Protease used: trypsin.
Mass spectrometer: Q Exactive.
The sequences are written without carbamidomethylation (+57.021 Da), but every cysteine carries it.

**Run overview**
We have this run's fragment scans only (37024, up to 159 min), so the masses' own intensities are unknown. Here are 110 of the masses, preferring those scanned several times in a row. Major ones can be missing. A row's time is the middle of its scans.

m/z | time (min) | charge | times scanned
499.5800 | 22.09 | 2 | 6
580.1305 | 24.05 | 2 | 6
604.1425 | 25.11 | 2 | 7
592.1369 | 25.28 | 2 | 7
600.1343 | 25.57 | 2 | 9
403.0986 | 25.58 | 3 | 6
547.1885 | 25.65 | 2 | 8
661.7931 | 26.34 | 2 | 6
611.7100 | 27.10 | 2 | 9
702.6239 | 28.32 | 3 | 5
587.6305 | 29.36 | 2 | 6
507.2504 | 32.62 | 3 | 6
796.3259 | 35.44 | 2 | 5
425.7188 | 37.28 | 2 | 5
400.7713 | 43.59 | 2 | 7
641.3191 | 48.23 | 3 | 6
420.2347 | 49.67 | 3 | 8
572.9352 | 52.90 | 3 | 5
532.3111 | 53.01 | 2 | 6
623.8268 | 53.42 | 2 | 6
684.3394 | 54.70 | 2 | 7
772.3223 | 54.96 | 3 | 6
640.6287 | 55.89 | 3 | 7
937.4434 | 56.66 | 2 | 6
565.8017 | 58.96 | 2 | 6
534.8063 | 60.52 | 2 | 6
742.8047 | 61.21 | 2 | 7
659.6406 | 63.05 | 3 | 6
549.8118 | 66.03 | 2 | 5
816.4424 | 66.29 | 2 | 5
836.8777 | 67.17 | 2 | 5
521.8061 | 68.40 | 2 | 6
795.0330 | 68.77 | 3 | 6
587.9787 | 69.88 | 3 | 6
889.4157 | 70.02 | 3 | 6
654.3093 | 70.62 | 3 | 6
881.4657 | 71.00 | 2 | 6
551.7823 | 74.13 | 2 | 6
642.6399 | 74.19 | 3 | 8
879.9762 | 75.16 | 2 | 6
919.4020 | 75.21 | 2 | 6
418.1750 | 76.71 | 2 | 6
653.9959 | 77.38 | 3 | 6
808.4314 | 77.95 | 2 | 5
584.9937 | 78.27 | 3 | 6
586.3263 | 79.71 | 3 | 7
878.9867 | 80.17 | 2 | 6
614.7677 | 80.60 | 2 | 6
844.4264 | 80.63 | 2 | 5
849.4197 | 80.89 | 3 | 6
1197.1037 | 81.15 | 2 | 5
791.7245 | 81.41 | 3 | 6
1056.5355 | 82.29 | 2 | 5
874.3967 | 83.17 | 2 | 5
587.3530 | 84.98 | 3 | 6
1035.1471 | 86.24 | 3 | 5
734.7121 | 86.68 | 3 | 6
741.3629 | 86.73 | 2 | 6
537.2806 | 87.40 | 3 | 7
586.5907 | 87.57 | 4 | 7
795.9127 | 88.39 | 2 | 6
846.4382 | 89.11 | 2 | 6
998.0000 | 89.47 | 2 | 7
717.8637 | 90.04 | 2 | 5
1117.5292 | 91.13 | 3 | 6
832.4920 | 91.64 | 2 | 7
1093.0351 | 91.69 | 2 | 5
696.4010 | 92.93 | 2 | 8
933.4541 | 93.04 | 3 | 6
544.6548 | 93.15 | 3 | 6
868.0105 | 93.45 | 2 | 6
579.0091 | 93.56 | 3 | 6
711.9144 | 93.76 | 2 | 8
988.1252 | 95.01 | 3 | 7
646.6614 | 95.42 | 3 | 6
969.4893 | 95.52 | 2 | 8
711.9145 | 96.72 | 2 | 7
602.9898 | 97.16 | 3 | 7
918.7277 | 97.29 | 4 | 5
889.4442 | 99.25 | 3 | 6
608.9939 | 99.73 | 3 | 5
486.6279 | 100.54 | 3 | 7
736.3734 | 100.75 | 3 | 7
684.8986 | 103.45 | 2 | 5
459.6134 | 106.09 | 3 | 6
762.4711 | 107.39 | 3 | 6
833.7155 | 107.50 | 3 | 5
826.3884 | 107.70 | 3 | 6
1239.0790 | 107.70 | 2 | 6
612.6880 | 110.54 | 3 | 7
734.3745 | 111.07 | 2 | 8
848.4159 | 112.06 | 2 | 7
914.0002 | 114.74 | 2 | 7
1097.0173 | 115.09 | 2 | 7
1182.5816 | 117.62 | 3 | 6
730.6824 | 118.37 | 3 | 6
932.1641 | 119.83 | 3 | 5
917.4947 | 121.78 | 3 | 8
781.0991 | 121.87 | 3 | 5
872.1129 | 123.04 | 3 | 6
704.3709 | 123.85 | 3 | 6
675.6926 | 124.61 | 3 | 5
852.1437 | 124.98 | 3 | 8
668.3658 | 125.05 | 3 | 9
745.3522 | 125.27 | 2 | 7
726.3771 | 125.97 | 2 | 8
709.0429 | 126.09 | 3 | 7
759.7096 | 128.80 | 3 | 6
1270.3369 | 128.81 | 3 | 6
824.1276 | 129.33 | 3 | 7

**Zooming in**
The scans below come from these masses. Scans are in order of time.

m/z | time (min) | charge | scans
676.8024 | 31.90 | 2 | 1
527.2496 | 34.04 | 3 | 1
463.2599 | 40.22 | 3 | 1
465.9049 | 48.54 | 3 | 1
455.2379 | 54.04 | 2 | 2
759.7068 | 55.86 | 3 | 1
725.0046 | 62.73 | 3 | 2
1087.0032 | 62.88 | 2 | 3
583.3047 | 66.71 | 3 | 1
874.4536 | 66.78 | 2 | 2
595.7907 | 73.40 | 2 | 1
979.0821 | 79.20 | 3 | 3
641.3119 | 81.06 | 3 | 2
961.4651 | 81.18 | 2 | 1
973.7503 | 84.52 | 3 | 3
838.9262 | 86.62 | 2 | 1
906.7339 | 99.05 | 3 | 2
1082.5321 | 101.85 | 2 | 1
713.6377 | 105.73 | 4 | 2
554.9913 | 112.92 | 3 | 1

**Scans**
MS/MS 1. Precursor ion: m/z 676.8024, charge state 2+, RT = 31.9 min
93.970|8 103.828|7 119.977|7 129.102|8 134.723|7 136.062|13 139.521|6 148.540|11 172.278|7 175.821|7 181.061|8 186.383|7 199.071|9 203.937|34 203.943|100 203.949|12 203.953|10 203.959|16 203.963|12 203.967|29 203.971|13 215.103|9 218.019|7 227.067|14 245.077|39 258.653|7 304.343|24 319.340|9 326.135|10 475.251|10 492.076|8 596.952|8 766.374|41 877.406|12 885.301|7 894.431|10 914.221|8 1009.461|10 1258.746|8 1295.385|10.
Annotation: {"475.25": "y5", "766.37": "y7 +YQ", "894.43": "y8 +Q", "1009.46": "y9 +D", "245.08": "b2 +ED", "129.10": "y1-H2O", "877.41": "y8-NH3", "227.07": "b2-H2O", "326.14": "b3-H2O"}
Likeliest peptide: EDVDQYQSSGPK
Probability correct: 90%

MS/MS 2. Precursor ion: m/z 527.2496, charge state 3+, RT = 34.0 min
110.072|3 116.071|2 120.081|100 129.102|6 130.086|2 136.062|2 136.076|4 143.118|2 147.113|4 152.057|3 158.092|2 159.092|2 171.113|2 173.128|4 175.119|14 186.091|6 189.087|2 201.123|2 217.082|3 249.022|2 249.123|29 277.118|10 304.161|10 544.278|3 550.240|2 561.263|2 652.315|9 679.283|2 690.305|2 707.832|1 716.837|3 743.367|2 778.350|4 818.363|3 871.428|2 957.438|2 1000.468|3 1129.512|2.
Annotation: {"175.12": "y1 +R", "304.16": "y2 +E", "561.26": "y4 +QE", "690.31": "y5 +E", "818.36": "y6 +Q", "544.28": "y8++ +IR", "652.32": "y10++ +SE", "716.84": "y11++ +E", "277.12": "b2 +FE", "158.09": "y1-NH3", "957.44": "y7-NH3", "707.83": "y11-H2O++", "249.12": "a2", "189.09": "internal-ES-CO", "217.08": "internal-ES", "120.08": "immonium F"}
Likeliest peptide: FESEIRQEQEER
Probability correct: 99%

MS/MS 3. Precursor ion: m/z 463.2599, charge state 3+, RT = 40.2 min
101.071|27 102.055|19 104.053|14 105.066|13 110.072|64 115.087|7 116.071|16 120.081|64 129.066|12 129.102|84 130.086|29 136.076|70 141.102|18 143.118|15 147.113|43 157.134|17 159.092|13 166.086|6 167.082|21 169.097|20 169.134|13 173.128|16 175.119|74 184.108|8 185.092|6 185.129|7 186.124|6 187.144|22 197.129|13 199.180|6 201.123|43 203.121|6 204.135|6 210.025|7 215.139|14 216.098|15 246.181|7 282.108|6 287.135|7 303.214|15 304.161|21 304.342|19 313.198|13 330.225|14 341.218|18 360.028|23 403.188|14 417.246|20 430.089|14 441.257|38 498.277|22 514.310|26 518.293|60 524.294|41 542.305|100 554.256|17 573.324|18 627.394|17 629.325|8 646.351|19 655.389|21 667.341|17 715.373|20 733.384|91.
Annotation: {"175.12": "y1 +R", "304.16": "y2 +E", "417.25": "y3 +I", "518.29": "y4 +T", "646.35": "y5 +Q", "733.38": "y6 +S", "313.20": "b3 +RVG", "441.26": "b4 +Q", "542.31": "b5 +T", "655.39": "b6 +L", "287.14": "y2-NH3", "629.33": "y5-NH3", "715.37": "y6-H2O", "120.08": "b2-NH3++", "524.29": "b5-H2O", "514.31": "a5", "627.39": "a6", "101.07": "immonium Q", "102.06": "immonium E"}
Likeliest peptide: RVGQTLSQTIER
Probability correct: 99%

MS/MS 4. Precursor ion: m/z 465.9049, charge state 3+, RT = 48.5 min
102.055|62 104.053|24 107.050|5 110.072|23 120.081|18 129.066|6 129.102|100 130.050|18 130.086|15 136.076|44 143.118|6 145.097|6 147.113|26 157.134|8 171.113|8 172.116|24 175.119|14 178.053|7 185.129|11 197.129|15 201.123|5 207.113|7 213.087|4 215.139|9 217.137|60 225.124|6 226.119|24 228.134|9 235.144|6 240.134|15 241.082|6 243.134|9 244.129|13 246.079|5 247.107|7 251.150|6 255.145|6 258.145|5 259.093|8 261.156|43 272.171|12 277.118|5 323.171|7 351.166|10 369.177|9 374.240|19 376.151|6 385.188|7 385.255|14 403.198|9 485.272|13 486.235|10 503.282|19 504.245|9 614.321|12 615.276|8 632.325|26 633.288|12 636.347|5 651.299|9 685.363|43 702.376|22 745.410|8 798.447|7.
Annotation: {"147.11": "y1 +K", "261.16": "y2 +N", "374.24": "y3 +L", "503.28": "y4 +E", "632.33": "y5 +E", "745.41": "y6 +L", "258.15": "b2 +EK", "651.30": "b5 +YTE", "129.10": "y1-H2O", "130.09": "y1-NH3", "244.13": "y2-NH3", "485.27": "y4-H2O", "614.32": "y5-H2O", "240.13": "b2-H2O", "403.20": "b3-H2O", "504.25": "b4-H2O", "633.29": "b5-H2O", "102.06": "a1", "136.08": "immonium Y"}
Likeliest peptide: EKYTELEELNK
Probability correct: 99%

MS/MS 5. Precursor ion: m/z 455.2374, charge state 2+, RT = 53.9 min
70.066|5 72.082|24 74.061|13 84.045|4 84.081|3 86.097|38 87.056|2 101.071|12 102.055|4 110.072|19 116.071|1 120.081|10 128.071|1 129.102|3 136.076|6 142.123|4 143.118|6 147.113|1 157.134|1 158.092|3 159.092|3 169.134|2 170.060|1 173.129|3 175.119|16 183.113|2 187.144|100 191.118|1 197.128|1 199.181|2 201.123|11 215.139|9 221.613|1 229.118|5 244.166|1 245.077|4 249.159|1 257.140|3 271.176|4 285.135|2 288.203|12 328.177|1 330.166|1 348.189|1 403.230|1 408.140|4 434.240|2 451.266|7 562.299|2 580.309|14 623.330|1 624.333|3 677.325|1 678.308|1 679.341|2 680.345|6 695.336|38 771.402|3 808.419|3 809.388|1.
Annotation: none
Likeliest peptide: unknown

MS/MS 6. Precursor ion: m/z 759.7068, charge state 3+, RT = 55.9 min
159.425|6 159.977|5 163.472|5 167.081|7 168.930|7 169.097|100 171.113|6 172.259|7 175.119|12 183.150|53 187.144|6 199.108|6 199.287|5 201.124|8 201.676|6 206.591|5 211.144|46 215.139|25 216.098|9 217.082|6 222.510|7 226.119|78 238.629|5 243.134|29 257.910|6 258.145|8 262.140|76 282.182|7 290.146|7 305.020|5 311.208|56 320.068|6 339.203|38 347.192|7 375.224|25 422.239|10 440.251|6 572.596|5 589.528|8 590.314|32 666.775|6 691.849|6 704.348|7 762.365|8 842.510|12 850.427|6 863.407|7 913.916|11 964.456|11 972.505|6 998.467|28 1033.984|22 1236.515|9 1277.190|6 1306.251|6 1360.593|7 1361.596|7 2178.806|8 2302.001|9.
Annotation: {"262.14": "y2 +DK", "375.22": "y3 +I", "590.31": "y5 +NT", "863.41": "y8 +SAD", "964.46": "y9 +T", "998.47": "y18++", "1033.98": "y19++ +A", "211.14": "b2 +IP", "282.18": "b3 +A", "339.20": "b4 +G", "1236.52": "y11-NH3", "183.15": "a2", "311.21": "a4", "226.12": "internal-PAG", "440.25": "internal-PAGLT"}
Likeliest peptide: IPAGLTSDRLCETSADNTIDK
Probability correct: 90%

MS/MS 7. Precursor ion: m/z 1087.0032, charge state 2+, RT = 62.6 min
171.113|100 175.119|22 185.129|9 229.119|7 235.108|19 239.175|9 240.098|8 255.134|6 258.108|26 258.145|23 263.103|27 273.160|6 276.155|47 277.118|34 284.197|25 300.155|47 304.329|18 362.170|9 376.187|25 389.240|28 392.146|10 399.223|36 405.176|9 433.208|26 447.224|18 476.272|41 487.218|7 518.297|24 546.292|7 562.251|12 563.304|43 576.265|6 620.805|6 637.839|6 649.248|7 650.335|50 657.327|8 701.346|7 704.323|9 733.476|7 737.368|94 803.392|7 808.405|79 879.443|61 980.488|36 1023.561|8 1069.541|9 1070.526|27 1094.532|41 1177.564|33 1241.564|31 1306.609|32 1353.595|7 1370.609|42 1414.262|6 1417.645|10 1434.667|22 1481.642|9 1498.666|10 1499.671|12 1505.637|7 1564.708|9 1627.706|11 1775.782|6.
Annotation: {"276.16": "y2 +EK", "389.24": "y3 +L", "476.27": "y4 +S", "563.30": "y5 +S", "650.34": "y6 +S", "737.37": "y7 +S", "808.41": "y8 +A", "879.44": "y9 +A", "980.49": "y10 +T", "1094.53": "y11 +N", "1241.56": "y12 +M[Oxidation]", "1370.61": "y13 +E", "1498.67": "y14 +Q", "1627.71": "y15 +E", "171.11": "b2 +VA", "284.20": "b3 +L", "399.22": "b4 +D", "546.29": "b5 +F", "803.39": "b7 +EQ", "258.15": "y2-H2O", "1177.56": "y12-CH4SO", "1306.61": "y13-CH4SO", "1353.60": "y13-NH3", "1434.67": "y14-CH4SO", "1481.64": "y14-NH3", "657.33": "b6-H2O", "518.30": "a5", "185.13": "internal-AL", "229.12": "internal-LD", "235.11": "internal-DF-CO", "240.10": "internal-EQ-H2O", "258.11": "internal-EQ", "263.10": "internal-DF", "277.12": "internal-FE", "300.16": "internal-ALD", "376.19": "internal-LDF", "392.15": "internal-DFE", "405.18": "internal-FEQ", "447.22": "internal-ALDF", "1499.67": "y14 isotope"}
Likeliest peptide: VALDFEQEM[Oxidation]NTAASSSSLEK
Probability correct: 99%

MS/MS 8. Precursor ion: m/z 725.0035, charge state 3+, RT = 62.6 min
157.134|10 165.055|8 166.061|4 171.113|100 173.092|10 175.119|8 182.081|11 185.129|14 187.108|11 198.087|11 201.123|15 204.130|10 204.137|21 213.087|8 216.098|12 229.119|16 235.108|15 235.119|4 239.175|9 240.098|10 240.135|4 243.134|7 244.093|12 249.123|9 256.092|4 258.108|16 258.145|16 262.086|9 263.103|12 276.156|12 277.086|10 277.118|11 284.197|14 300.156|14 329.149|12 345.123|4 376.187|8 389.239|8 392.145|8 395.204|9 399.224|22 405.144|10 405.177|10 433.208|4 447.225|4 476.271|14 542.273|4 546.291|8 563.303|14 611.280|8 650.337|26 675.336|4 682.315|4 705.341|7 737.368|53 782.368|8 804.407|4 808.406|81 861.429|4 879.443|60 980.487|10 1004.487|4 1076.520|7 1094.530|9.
The same neutral mass as scan 7, at another charge and at about the same time. Recurring here: that scan's y4, y5, y6, y7, y8, y9, y10 and y11.
Annotation: {"276.16": "y2 +EK", "389.24": "y3 +L", "476.27": "y4 +S", "563.30": "y5 +S", "650.34": "y6 +S", "737.37": "y7 +S", "808.41": "y8 +A", "879.44": "y9 +A", "980.49": "y10 +T", "1094.53": "y11 +N", "171.11": "b2 +VA", "284.20": "b3 +L", "399.22": "b4 +D", "546.29": "b5 +F", "675.34": "b6 +E", "258.15": "y2-H2O", "861.43": "y9-H2O", "1076.52": "y11-H2O", "157.13": "internal-AL-CO", "173.09": "internal-TA", "185.13": "internal-AL", "198.09": "internal-NT-H2O", "201.12": "internal-SL", "216.10": "internal-NT", "229.12": "internal-LD", "235.11": "internal-DF-CO", "240.10": "internal-EQ-H2O", "243.13": "internal-LE", "249.12": "internal-FE-CO", "258.11": "internal-EQ", "262.09": "internal-M[Oxidation]N", "263.10": "internal-DF", "277.09": "internal-EM[Oxidation]", "277.12": "internal-FE", "300.16": "internal-ALD", "376.19": "internal-LDF", "392.15": "internal-DFE", "405.14": "internal-QEM[Oxidation]", "405.18": "internal-FEQ", "447.23": "internal-ALDF"}
Likeliest peptide: VALDFEQEM[Oxidation]NTAASSSSLEK
Probability correct: 99%

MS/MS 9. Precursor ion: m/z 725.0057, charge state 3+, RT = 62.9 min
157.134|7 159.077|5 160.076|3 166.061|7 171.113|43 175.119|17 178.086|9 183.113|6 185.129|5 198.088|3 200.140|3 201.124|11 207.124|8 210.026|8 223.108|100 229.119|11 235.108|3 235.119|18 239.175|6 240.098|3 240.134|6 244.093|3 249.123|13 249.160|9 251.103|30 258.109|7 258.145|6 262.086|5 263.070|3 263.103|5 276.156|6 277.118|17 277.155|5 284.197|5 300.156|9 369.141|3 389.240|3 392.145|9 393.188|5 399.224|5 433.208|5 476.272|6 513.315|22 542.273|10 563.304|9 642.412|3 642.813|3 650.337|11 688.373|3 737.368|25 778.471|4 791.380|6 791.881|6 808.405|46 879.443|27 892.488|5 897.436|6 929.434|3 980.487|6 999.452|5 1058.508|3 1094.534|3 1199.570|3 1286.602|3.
The same neutral mass as scan 7, in a different charge state and at about the same time. Shared peaks include scan 7's y4, y5, y6, y7, y8, y9, y10 and y11.
Annotation: {"276.16": "y2 +EK", "389.24": "y3 +L", "476.27": "y4 +S", "563.30": "y5 +S", "650.34": "y6 +S", "737.37": "y7 +S", "808.41": "y8 +A", "879.44": "y9 +A", "980.49": "y10 +T", "1094.53": "y11 +N", "171.11": "b2 +VA", "284.20": "b3 +L", "399.22": "b4 +D", "258.15": "y2-H2O", "791.38": "y8-NH3", "300.16": "internal-ALD", "392.15": "internal-DFE"}
Likeliest peptide: VALDFEQEM[Oxidation]NTAASSSSLEK
Probability correct: 99%

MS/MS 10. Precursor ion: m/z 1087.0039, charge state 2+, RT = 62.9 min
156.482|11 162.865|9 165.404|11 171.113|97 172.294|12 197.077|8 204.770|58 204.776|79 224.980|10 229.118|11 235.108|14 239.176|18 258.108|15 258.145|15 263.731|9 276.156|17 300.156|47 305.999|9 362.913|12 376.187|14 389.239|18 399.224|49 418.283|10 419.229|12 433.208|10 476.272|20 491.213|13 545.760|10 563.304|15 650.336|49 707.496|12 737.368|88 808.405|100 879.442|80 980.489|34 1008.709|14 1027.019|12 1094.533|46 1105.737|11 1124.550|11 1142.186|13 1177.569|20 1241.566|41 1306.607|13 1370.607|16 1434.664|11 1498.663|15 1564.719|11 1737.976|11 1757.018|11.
Same precursor as scan 7 and at about the same time. Recurring here: scan 7's y7, y8, y9, y10, y11, y12, y13 and y14.
Annotation: {"276.16": "y2 +EK", "389.24": "y3 +L", "476.27": "y4 +S", "563.30": "y5 +S", "650.34": "y6 +S", "737.37": "y7 +S", "808.41": "y8 +A", "879.44": "y9 +A", "980.49": "y10 +T", "1094.53": "y11 +N", "1241.57": "y12 +M[Oxidation]", "1370.61": "y13 +E", "1498.66": "y14 +Q", "171.11": "b2 +VA", "399.22": "b4 +LD", "258.15": "y2-H2O", "1177.57": "y12-CH4SO", "1306.61": "y13-CH4SO", "1434.66": "y14-CH4SO", "229.12": "internal-LD", "258.11": "internal-EQ", "300.16": "internal-ALD", "376.19": "internal-LDF"}
Likeliest peptide: VALDFEQEM[Oxidation]NTAASSSSLEK
Probability correct: 99%

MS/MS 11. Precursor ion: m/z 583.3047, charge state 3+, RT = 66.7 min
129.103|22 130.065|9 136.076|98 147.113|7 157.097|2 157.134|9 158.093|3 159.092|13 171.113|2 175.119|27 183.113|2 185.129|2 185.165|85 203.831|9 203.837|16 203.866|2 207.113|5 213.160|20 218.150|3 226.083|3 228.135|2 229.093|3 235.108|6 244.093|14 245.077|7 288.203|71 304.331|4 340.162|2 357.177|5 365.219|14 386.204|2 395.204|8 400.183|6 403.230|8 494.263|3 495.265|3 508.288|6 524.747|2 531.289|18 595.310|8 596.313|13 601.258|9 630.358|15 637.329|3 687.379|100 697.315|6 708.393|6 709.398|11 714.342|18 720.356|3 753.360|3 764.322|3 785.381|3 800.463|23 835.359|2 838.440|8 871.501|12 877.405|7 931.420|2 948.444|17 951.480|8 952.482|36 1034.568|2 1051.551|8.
Annotation: {"175.12": "y1 +R", "288.20": "y2 +L", "403.23": "y3 +D", "531.29": "y4 +Q", "630.36": "y5 +V", "687.38": "y6 +G", "800.46": "y7 +I", "871.50": "y8 +A", "1034.57": "y9 +Y", "229.09": "b2 +NN", "601.26": "b5 +KDE", "714.34": "b6 +I", "877.41": "b7 +Y", "948.44": "b8 +A", "158.09": "y1-NH3", "386.20": "y3-NH3", "340.16": "b3-NH3", "697.32": "b6-NH3", "931.42": "b8-NH3", "129.10": "internal-GV-CO", "157.10": "internal-GV", "157.13": "internal-AI-CO", "171.11": "internal-IG", "185.13": "internal-AI", "207.11": "internal-YA-CO", "228.14": "internal-VQ", "235.11": "internal-YA", "244.09": "internal-QD", "245.08": "internal-DE", "357.18": "internal-QDL", "400.18": "internal-GVQD", "136.08": "immonium Y"}
Likeliest peptide: NNKDEIYAIGVQDLR
Probability correct: 99%

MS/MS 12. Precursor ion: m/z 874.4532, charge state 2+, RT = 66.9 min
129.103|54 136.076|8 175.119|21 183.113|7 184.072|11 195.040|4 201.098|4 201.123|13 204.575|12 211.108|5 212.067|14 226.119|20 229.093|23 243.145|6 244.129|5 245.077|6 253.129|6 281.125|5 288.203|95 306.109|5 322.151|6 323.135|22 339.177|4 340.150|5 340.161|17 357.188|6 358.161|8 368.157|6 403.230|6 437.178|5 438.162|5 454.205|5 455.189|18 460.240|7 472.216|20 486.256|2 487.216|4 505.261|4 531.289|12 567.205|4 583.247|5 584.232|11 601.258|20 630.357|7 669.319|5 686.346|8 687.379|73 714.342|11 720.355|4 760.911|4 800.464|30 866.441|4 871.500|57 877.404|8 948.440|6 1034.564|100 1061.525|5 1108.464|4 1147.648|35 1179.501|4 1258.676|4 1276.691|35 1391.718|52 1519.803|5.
Same neutral mass as scan 11, at another charge and at about the same time. Shared peaks include that scan's y2, y3, y4, y5, y6, y7, y8 and y9.
Annotation: {"175.12": "y1 +R", "288.20": "y2 +L", "403.23": "y3 +D", "531.29": "y4 +Q", "630.36": "y5 +V", "687.38": "y6 +G", "800.46": "y7 +I", "871.50": "y8 +A", "1034.56": "y9 +Y", "1147.65": "y10 +I", "1276.69": "y11 +E", "1391.72": "y12 +D", "1519.80": "y13 +K", "229.09": "b2 +NN", "357.19": "b3 +K", "472.22": "b4 +D", "601.26": "b5 +E", "714.34": "b6 +I", "877.40": "b7 +Y", "948.44": "b8 +A", "1061.53": "b9 +I", "1258.68": "y11-H2O", "212.07": "b2-NH3", "339.18": "b3-H2O", "340.16": "b3-NH3", "454.21": "b4-H2O", "455.19": "b4-NH3", "583.25": "b5-H2O", "584.23": "b5-NH3", "201.10": "a2", "686.35": "a6", "243.15": "internal-NK", "244.13": "internal-KD", "245.08": "internal-DE", "340.15": "internal-DEI-H2O", "358.16": "internal-DEI", "486.26": "internal-KDEI", "487.22": "internal-NKDE", "136.08": "immonium Y"}
Likeliest peptide: NNKDEIYAIGVQDLR
Probability correct: 99%

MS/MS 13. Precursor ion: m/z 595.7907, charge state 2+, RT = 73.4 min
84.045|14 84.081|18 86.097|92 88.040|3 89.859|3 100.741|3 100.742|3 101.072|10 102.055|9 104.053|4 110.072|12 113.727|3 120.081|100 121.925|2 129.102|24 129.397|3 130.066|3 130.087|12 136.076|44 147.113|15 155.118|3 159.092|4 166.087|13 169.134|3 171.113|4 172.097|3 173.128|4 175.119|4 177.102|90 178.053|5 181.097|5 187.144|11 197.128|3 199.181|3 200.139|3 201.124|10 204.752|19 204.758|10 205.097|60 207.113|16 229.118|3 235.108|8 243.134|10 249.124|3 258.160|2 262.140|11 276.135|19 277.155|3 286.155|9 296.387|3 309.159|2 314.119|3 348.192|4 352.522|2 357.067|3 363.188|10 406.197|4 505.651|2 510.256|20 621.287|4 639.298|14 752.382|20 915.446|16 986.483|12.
Annotation: {"147.11": "y1 +K", "262.14": "y2 +D", "363.19": "y3 +T", "510.26": "y4 +F", "639.30": "y5 +E", "752.38": "y6 +I", "915.45": "y7 +Y", "986.48": "y8 +A", "205.10": "b2 +GF", "276.14": "b3 +A", "129.10": "y1-H2O", "130.09": "y1-NH3", "621.29": "y5-H2O", "177.10": "a2", "207.11": "internal-AY-CO", "235.11": "internal-AY", "243.13": "internal-IE", "249.12": "internal-FT", "277.16": "internal-YI", "348.19": "internal-AYI", "406.20": "internal-YIE", "84.05": "immonium E-H2O", "84.08": "immonium K-NH3", "86.10": "immonium L/I", "88.04": "immonium D", "102.06": "immonium E", "120.08": "immonium F", "136.08": "immonium Y"}
Likeliest peptide: GFAYIEFTDK
Probability correct: 99%

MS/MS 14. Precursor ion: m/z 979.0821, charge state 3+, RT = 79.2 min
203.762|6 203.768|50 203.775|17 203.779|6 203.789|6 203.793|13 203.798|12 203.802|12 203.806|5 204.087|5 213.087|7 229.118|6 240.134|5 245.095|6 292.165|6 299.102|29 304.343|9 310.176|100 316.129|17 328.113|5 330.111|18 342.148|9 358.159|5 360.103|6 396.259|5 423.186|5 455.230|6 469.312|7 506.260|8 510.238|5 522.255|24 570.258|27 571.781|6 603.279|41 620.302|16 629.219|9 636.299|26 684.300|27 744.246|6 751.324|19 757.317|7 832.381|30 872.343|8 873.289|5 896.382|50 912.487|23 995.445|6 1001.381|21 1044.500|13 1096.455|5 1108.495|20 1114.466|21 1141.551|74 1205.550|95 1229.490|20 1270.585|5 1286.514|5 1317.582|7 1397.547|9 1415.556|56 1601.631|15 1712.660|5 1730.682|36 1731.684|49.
Annotation: {"310.18": "y2 +YK", "522.26": "y4 +PD", "636.30": "y5 +N", "751.32": "y6 +D", "1108.50": "y9 +PM[Oxidation]I", "1205.55": "y10 +P", "603.28": "y10++", "757.32": "b6", "872.34": "b7 +D", "1001.38": "b8 +E", "1114.47": "b9 +I", "1229.49": "b10 +D", "1286.51": "b11 +G", "1415.56": "b12 +E", "1601.63": "b13 +W", "1730.68": "b14 +E", "292.17": "y2-H2O", "1044.50": "y9-CH4SO", "1141.55": "y10-CH4SO", "1270.59": "y11-CH4SO", "1096.46": "b9-H2O", "1397.55": "b12-H2O", "1712.66": "b14-H2O", "213.09": "internal-PD", "229.12": "internal-ID", "245.10": "internal-PM[Oxidation]", "316.13": "internal-EW", "328.11": "internal-PDD", "342.15": "internal-PPM[Oxidation]", "358.16": "internal-DEI", "360.10": "internal-DDE", "455.23": "internal-PPM[Oxidation]I", "570.26": "internal-PPM[Oxidation]ID", "629.22": "internal-PDDWD", "684.30": "internal-PPM[Oxidation]IDN", "744.25": "internal-PDDWDD", "1731.68": "b14 isotope"}
Likeliest peptide: KPDDWDDEIDGEWEPPM[Oxidation]IDNPDYK
Probability correct: 99%

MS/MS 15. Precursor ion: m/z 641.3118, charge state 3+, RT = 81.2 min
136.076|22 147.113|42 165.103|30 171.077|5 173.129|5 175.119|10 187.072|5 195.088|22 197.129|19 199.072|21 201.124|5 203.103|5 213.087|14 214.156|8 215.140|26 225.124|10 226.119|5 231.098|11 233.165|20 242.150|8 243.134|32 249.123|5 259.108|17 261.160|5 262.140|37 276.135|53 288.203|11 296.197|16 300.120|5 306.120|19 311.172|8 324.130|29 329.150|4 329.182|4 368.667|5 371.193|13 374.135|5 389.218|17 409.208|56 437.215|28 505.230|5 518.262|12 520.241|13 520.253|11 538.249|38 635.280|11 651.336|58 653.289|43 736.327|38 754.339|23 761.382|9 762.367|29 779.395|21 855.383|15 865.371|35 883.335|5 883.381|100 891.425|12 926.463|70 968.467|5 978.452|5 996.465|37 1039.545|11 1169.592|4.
Annotation: {"147.11": "y1 +K", "262.14": "y2 +D", "409.21": "y3 +F", "538.25": "y4 +E", "651.34": "y5 +L", "779.40": "y6 +Q", "926.46": "y7 +F", "1039.55": "y8 +I", "195.09": "b2 +HG", "324.13": "b3 +E", "437.22": "b4 +L", "653.29": "b6 +TD", "754.34": "b7 +T", "883.38": "b8 +E", "996.47": "b9 +I", "520.24": "y4-H2O", "761.38": "y6-H2O", "762.37": "y6-NH3", "306.12": "b3-H2O", "520.25": "b5-H2O", "635.28": "b6-H2O", "736.33": "b7-H2O", "368.67": "b7-H2O++", "865.37": "b8-H2O", "978.45": "b9-H2O", "855.38": "a8", "968.47": "a9", "187.07": "internal-GE", "197.13": "internal-LT-H2O", "203.10": "internal-TE-CO", "213.09": "internal-TE-H2O", "214.16": "internal-QL-CO", "215.14": "internal-LT", "225.12": "internal-EL-H2O", "231.10": "internal-TE", "233.17": "internal-IF-CO", "242.15": "internal-QL", "243.13": "internal-EL", "261.16": "internal-IF", "276.14": "internal-FQ", "371.19": "internal-QLE", "389.22": "internal-IFQ", "505.23": "internal-LEFD", "518.26": "internal-EIFQ"}
Likeliest peptide: HGELTDTEIFQLEFDK
Probability correct: 99%

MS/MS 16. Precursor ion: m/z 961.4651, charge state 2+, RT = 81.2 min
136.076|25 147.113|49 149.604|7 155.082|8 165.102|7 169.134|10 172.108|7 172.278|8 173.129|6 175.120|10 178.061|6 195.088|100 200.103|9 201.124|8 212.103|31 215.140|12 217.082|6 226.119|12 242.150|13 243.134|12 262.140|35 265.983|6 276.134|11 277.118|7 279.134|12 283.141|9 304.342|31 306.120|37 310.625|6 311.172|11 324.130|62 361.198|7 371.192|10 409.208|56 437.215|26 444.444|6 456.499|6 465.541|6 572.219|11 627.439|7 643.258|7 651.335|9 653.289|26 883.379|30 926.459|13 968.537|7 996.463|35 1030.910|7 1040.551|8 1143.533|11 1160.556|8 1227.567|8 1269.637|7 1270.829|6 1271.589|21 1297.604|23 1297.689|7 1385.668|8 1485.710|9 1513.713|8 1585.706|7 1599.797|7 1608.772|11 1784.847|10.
The same neutral mass as scan 15, at another charge and at about the same time. The peaks in common include scan 15's b6, b8, b9, y1, y2, y3, y5 and y7.
Annotation: {"147.11": "y1 +K", "262.14": "y2 +D", "409.21": "y3 +F", "651.34": "y5 +LE", "926.46": "y7 +FQ", "1269.64": "y10 +TEI", "1485.71": "y12 +TD", "1784.85": "y15 +GEL", "195.09": "b2 +HG", "324.13": "b3 +E", "437.22": "b4 +L", "653.29": "b6 +TD", "883.38": "b8 +TE", "996.46": "b9 +I", "1143.53": "b10 +F", "1271.59": "b11 +Q", "1513.71": "b13 +LE", "306.12": "b3-H2O", "215.14": "internal-LT", "217.08": "internal-TD", "242.15": "internal-QL", "243.13": "internal-EL", "276.13": "internal-FQ", "277.12": "internal-EF", "371.19": "internal-QLE"}
Likeliest peptide: HGELTDTEIFQLEFDK
Probability correct: 99%

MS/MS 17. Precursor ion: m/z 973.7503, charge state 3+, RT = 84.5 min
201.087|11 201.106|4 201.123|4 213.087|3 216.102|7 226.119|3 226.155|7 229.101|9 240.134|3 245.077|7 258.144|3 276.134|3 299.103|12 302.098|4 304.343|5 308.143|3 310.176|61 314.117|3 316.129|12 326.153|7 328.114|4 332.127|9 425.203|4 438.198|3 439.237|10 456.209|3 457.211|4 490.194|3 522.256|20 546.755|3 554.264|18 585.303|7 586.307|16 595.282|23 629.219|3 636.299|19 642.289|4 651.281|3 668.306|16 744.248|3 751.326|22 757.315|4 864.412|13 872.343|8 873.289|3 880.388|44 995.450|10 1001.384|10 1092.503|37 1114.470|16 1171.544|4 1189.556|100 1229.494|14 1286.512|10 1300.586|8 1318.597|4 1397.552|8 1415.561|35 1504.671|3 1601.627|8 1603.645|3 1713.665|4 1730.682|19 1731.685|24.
Against scan 14, this peptide measures about 16.00 Da lighter. The peaks in common include that scan's b11, b12, b13, b14, y2, y4, y5 and y6. Moved by the same mass, divided by the ion's charge: that scan's y9 to 1092.50, y10 to 1189.56, y10++ to 595.28.
Annotation: {"310.18": "y2 +YK", "425.20": "y3 +D", "522.26": "y4 +P", "636.30": "y5 +N", "751.33": "y6 +D", "864.41": "y7 +I", "995.45": "y8 +M", "1092.50": "y9 +P", "546.76": "y9++", "1189.56": "y10 +P", "595.28": "y10++", "1318.60": "y11 +E", "1504.67": "y12 +W", "226.16": "b2 +KP", "456.21": "b4 +DD", "642.29": "b5 +W", "757.32": "b6 +D", "872.34": "b7 +D", "1001.38": "b8 +E", "1114.47": "b9 +I", "1229.49": "b10 +D", "1286.51": "b11 +G", "1415.56": "b12 +E", "1601.63": "b13 +W", "1730.68": "b14 +E", "1171.54": "y10-H2O", "1300.59": "y11-H2O", "438.20": "b4-H2O", "1397.55": "b12-H2O", "1713.67": "b14-NH3", "201.11": "internal-PM-CO", "213.09": "internal-PD", "229.10": "internal-PM", "245.08": "internal-DE", "302.10": "internal-DGE", "316.13": "internal-EW", "326.15": "internal-PPM", "328.11": "internal-PDD", "439.24": "internal-PPMI", "457.21": "internal-PMID", "490.19": "internal-NPDY", "554.26": "internal-PPMID", "629.22": "internal-PDDWD", "668.31": "internal-PPMIDN", "744.25": "internal-PDDWDD", "1731.69": "b14 isotope"}
Likeliest peptide: KPDDWDDEIDGEWEPPMIDNPDYK
Probability correct: 99%

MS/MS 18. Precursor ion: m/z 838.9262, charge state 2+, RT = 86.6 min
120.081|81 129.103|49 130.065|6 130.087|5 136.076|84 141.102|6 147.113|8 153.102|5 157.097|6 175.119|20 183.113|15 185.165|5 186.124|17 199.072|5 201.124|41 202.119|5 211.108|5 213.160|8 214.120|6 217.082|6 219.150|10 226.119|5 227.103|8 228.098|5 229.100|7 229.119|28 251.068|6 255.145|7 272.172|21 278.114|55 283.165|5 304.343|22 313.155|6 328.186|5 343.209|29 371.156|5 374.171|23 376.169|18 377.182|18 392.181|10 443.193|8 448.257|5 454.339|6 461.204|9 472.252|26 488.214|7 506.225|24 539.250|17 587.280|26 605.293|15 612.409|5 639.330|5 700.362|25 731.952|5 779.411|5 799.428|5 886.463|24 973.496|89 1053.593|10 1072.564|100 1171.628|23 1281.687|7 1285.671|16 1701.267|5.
Annotation: {"175.12": "y1 +R", "272.17": "y2 +P", "343.21": "y3 +A", "472.25": "y4 +E", "587.28": "y5 +D", "700.36": "y6 +L", "799.43": "y7 +V", "886.46": "y8 +S", "973.50": "y9 +S", "1072.56": "y10 +V", "1171.63": "y11 +V", "1285.67": "y12 +N", "229.12": "b2 +EV", "392.18": "b3 +Y", "506.23": "b4 +N", "605.29": "b5 +V", "255.15": "y2-NH3", "211.11": "b2-H2O", "374.17": "b3-H2O", "488.21": "b4-H2O", "201.12": "a2", "185.17": "internal-VL-CO", "186.12": "internal-NV-CO", "213.16": "internal-VL", "214.12": "internal-NV", "278.11": "internal-YN", "328.19": "internal-VLD", "377.18": "internal-VYN", "136.08": "immonium Y"}
Likeliest peptide: EVYNVVSSVLDEAPR
Probability correct: 99%

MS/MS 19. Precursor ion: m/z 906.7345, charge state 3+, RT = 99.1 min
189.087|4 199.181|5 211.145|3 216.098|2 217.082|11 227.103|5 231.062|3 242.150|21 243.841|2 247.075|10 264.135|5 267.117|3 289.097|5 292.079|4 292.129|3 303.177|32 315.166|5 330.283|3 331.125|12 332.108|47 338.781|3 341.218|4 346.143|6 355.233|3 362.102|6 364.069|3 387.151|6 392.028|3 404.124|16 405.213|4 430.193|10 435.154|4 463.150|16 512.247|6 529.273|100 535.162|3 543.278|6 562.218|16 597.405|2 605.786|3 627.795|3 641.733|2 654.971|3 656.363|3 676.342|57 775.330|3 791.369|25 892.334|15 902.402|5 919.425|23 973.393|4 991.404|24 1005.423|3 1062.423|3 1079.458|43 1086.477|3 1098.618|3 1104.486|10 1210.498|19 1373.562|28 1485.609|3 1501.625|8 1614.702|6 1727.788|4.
Annotation: {"303.18": "y2 +QR", "529.27": "y4 +PE", "676.34": "y5 +F", "791.37": "y6 +D", "919.43": "y7 +Q", "1079.46": "y8 +C", "1210.50": "y9 +M", "1373.56": "y10 +Y", "1501.63": "y11 +Q", "1614.70": "y12 +L", "1727.79": "y13 +I", "217.08": "b2 +TD", "332.11": "b3 +D", "463.15": "b4 +M", "562.22": "b5 +V", "892.33": "b8 +DSQ", "991.40": "b9 +V", "1104.49": "b10 +I", "512.25": "y4-NH3", "902.40": "y7-NH3", "1062.42": "y8-NH3", "973.39": "b9-H2O", "1086.48": "b10-H2O", "189.09": "a2", "435.15": "a4", "216.10": "internal-SQ", "227.10": "internal-PE", "231.06": "internal-DD", "242.15": "internal-LQ", "247.08": "internal-DM", "264.14": "internal-QY-CO", "289.10": "internal-CQ", "292.08": "internal-MC", "292.13": "internal-QY", "315.17": "internal-SQV", "331.13": "internal-DSQ", "341.22": "internal-QVI", "346.14": "internal-DMV", "355.23": "internal-ILQ", "362.10": "internal-DDM", "404.12": "internal-CQD", "405.21": "internal-LQY", "430.19": "internal-VDSQ", "535.16": "internal-MCQD"}
Likeliest peptide: TDDMVDSQVILQYMCQDFPEQR
Probability correct: 99%

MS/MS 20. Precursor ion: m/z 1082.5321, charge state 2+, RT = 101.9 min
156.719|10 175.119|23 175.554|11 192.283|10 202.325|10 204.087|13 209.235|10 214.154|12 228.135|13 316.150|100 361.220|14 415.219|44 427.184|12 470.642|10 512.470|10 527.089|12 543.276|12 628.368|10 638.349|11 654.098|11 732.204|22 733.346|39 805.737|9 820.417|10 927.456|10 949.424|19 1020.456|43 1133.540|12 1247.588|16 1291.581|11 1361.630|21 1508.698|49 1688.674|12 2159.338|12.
Annotation: {"175.12": "y1 +R", "361.22": "y3 +SV", "733.35": "y6 +EQD", "949.42": "y8 +TD", "1020.46": "y9 +A", "1133.54": "y10 +L", "1247.59": "y11 +N", "1361.63": "y12 +N", "1508.70": "y13 +F", "316.15": "b3 +SDL", "415.22": "b4 +V", "543.28": "b5 +Q", "638.35": "b6-H2O", "228.14": "internal-VQ"}
Likeliest peptide: SDLVQLFNNLATDEQDSVR
Probability correct: 99%

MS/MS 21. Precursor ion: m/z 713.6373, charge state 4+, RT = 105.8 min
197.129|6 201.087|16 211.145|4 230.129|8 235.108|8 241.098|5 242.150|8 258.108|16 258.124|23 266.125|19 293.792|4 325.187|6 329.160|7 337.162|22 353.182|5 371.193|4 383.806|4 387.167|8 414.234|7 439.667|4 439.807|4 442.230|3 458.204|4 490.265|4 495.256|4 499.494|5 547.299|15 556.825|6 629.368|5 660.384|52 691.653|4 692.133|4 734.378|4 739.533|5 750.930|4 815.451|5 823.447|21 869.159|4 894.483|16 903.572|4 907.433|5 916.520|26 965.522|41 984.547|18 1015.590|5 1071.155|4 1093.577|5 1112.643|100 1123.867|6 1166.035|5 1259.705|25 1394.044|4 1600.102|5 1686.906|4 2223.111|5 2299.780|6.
Annotation: {"916.52": "y8", "1015.59": "y9 +V", "1112.64": "y10 +P", "556.83": "y10++", "1259.71": "y11 +F", "750.93": "y14++ +AGL", "815.45": "y15++ +E", "266.13": "b3 +GHA", "337.16": "b4 +A", "547.30": "b6 +PI", "660.38": "b7 +L", "823.45": "b8 +Y", "894.48": "b9 +A", "965.52": "b10 +A", "197.13": "internal-PV", "201.09": "internal-AE", "211.15": "internal-PI", "230.13": "internal-AW-CO", "235.11": "internal-YA", "242.15": "internal-AGL", "258.11": "internal-EAG", "258.12": "internal-AW", "329.16": "internal-AAW", "371.19": "internal-EAGL", "387.17": "internal-WAE", "458.20": "internal-AWAE", "629.37": "internal-PILYAA"}
Likeliest peptide: GHAAPILYAAWAEAGLFPVSDLANLRK
Probability correct: 99%

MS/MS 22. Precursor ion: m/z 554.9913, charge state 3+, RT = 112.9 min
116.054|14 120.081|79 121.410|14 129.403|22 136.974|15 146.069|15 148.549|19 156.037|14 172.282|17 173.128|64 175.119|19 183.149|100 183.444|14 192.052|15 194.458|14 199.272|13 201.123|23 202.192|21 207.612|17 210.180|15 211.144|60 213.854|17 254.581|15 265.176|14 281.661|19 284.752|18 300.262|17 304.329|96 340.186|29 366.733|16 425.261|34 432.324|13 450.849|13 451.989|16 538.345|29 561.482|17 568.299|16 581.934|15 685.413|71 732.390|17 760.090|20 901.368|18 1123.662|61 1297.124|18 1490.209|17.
Annotation: {"175.12": "y1 +R", "425.26": "y3 +HL", "538.35": "y4 +L", "685.41": "y5 +F", "1123.66": "y9", "201.12": "b2 +IS", "173.13": "a2", "340.19": "internal-PLE", "120.08": "immonium F"}
Likeliest peptide: ISPLEPLDIFLHLR
Probability correct: 90%

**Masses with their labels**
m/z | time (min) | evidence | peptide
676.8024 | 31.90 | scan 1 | EDVDQYQSSGPK
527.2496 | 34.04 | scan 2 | FESEIRQEQEER
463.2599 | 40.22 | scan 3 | RVGQTLSQTIER
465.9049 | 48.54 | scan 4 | EKYTELEELNK
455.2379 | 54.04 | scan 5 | unlabelled
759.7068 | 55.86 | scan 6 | IPAGLTSDRLCETSADNTIDK
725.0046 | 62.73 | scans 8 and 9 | VALDFEQEM[Oxidation]NTAASSSSLEK
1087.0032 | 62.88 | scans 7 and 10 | VALDFEQEM[Oxidation]NTAASSSSLEK
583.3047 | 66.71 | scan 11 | NNKDEIYAIGVQDLR
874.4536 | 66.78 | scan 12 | NNKDEIYAIGVQDLR
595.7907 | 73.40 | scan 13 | GFAYIEFTDK
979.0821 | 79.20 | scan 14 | KPDDWDDEIDGEWEPPM[Oxidation]IDNPDYK
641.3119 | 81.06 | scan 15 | HGELTDTEIFQLEFDK
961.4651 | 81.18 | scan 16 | HGELTDTEIFQLEFDK
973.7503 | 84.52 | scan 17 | KPDDWDDEIDGEWEPPMIDNPDYK
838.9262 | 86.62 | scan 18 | EVYNVVSSVLDEAPR
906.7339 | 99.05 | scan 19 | TDDMVDSQVILQYMCQDFPEQR
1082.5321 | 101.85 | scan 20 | SDLVQLFNNLATDEQDSVR
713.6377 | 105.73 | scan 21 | GHAAPILYAAWAEAGLFPVSDLANLRK
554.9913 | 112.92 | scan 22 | ISPLEPLDIFLHLR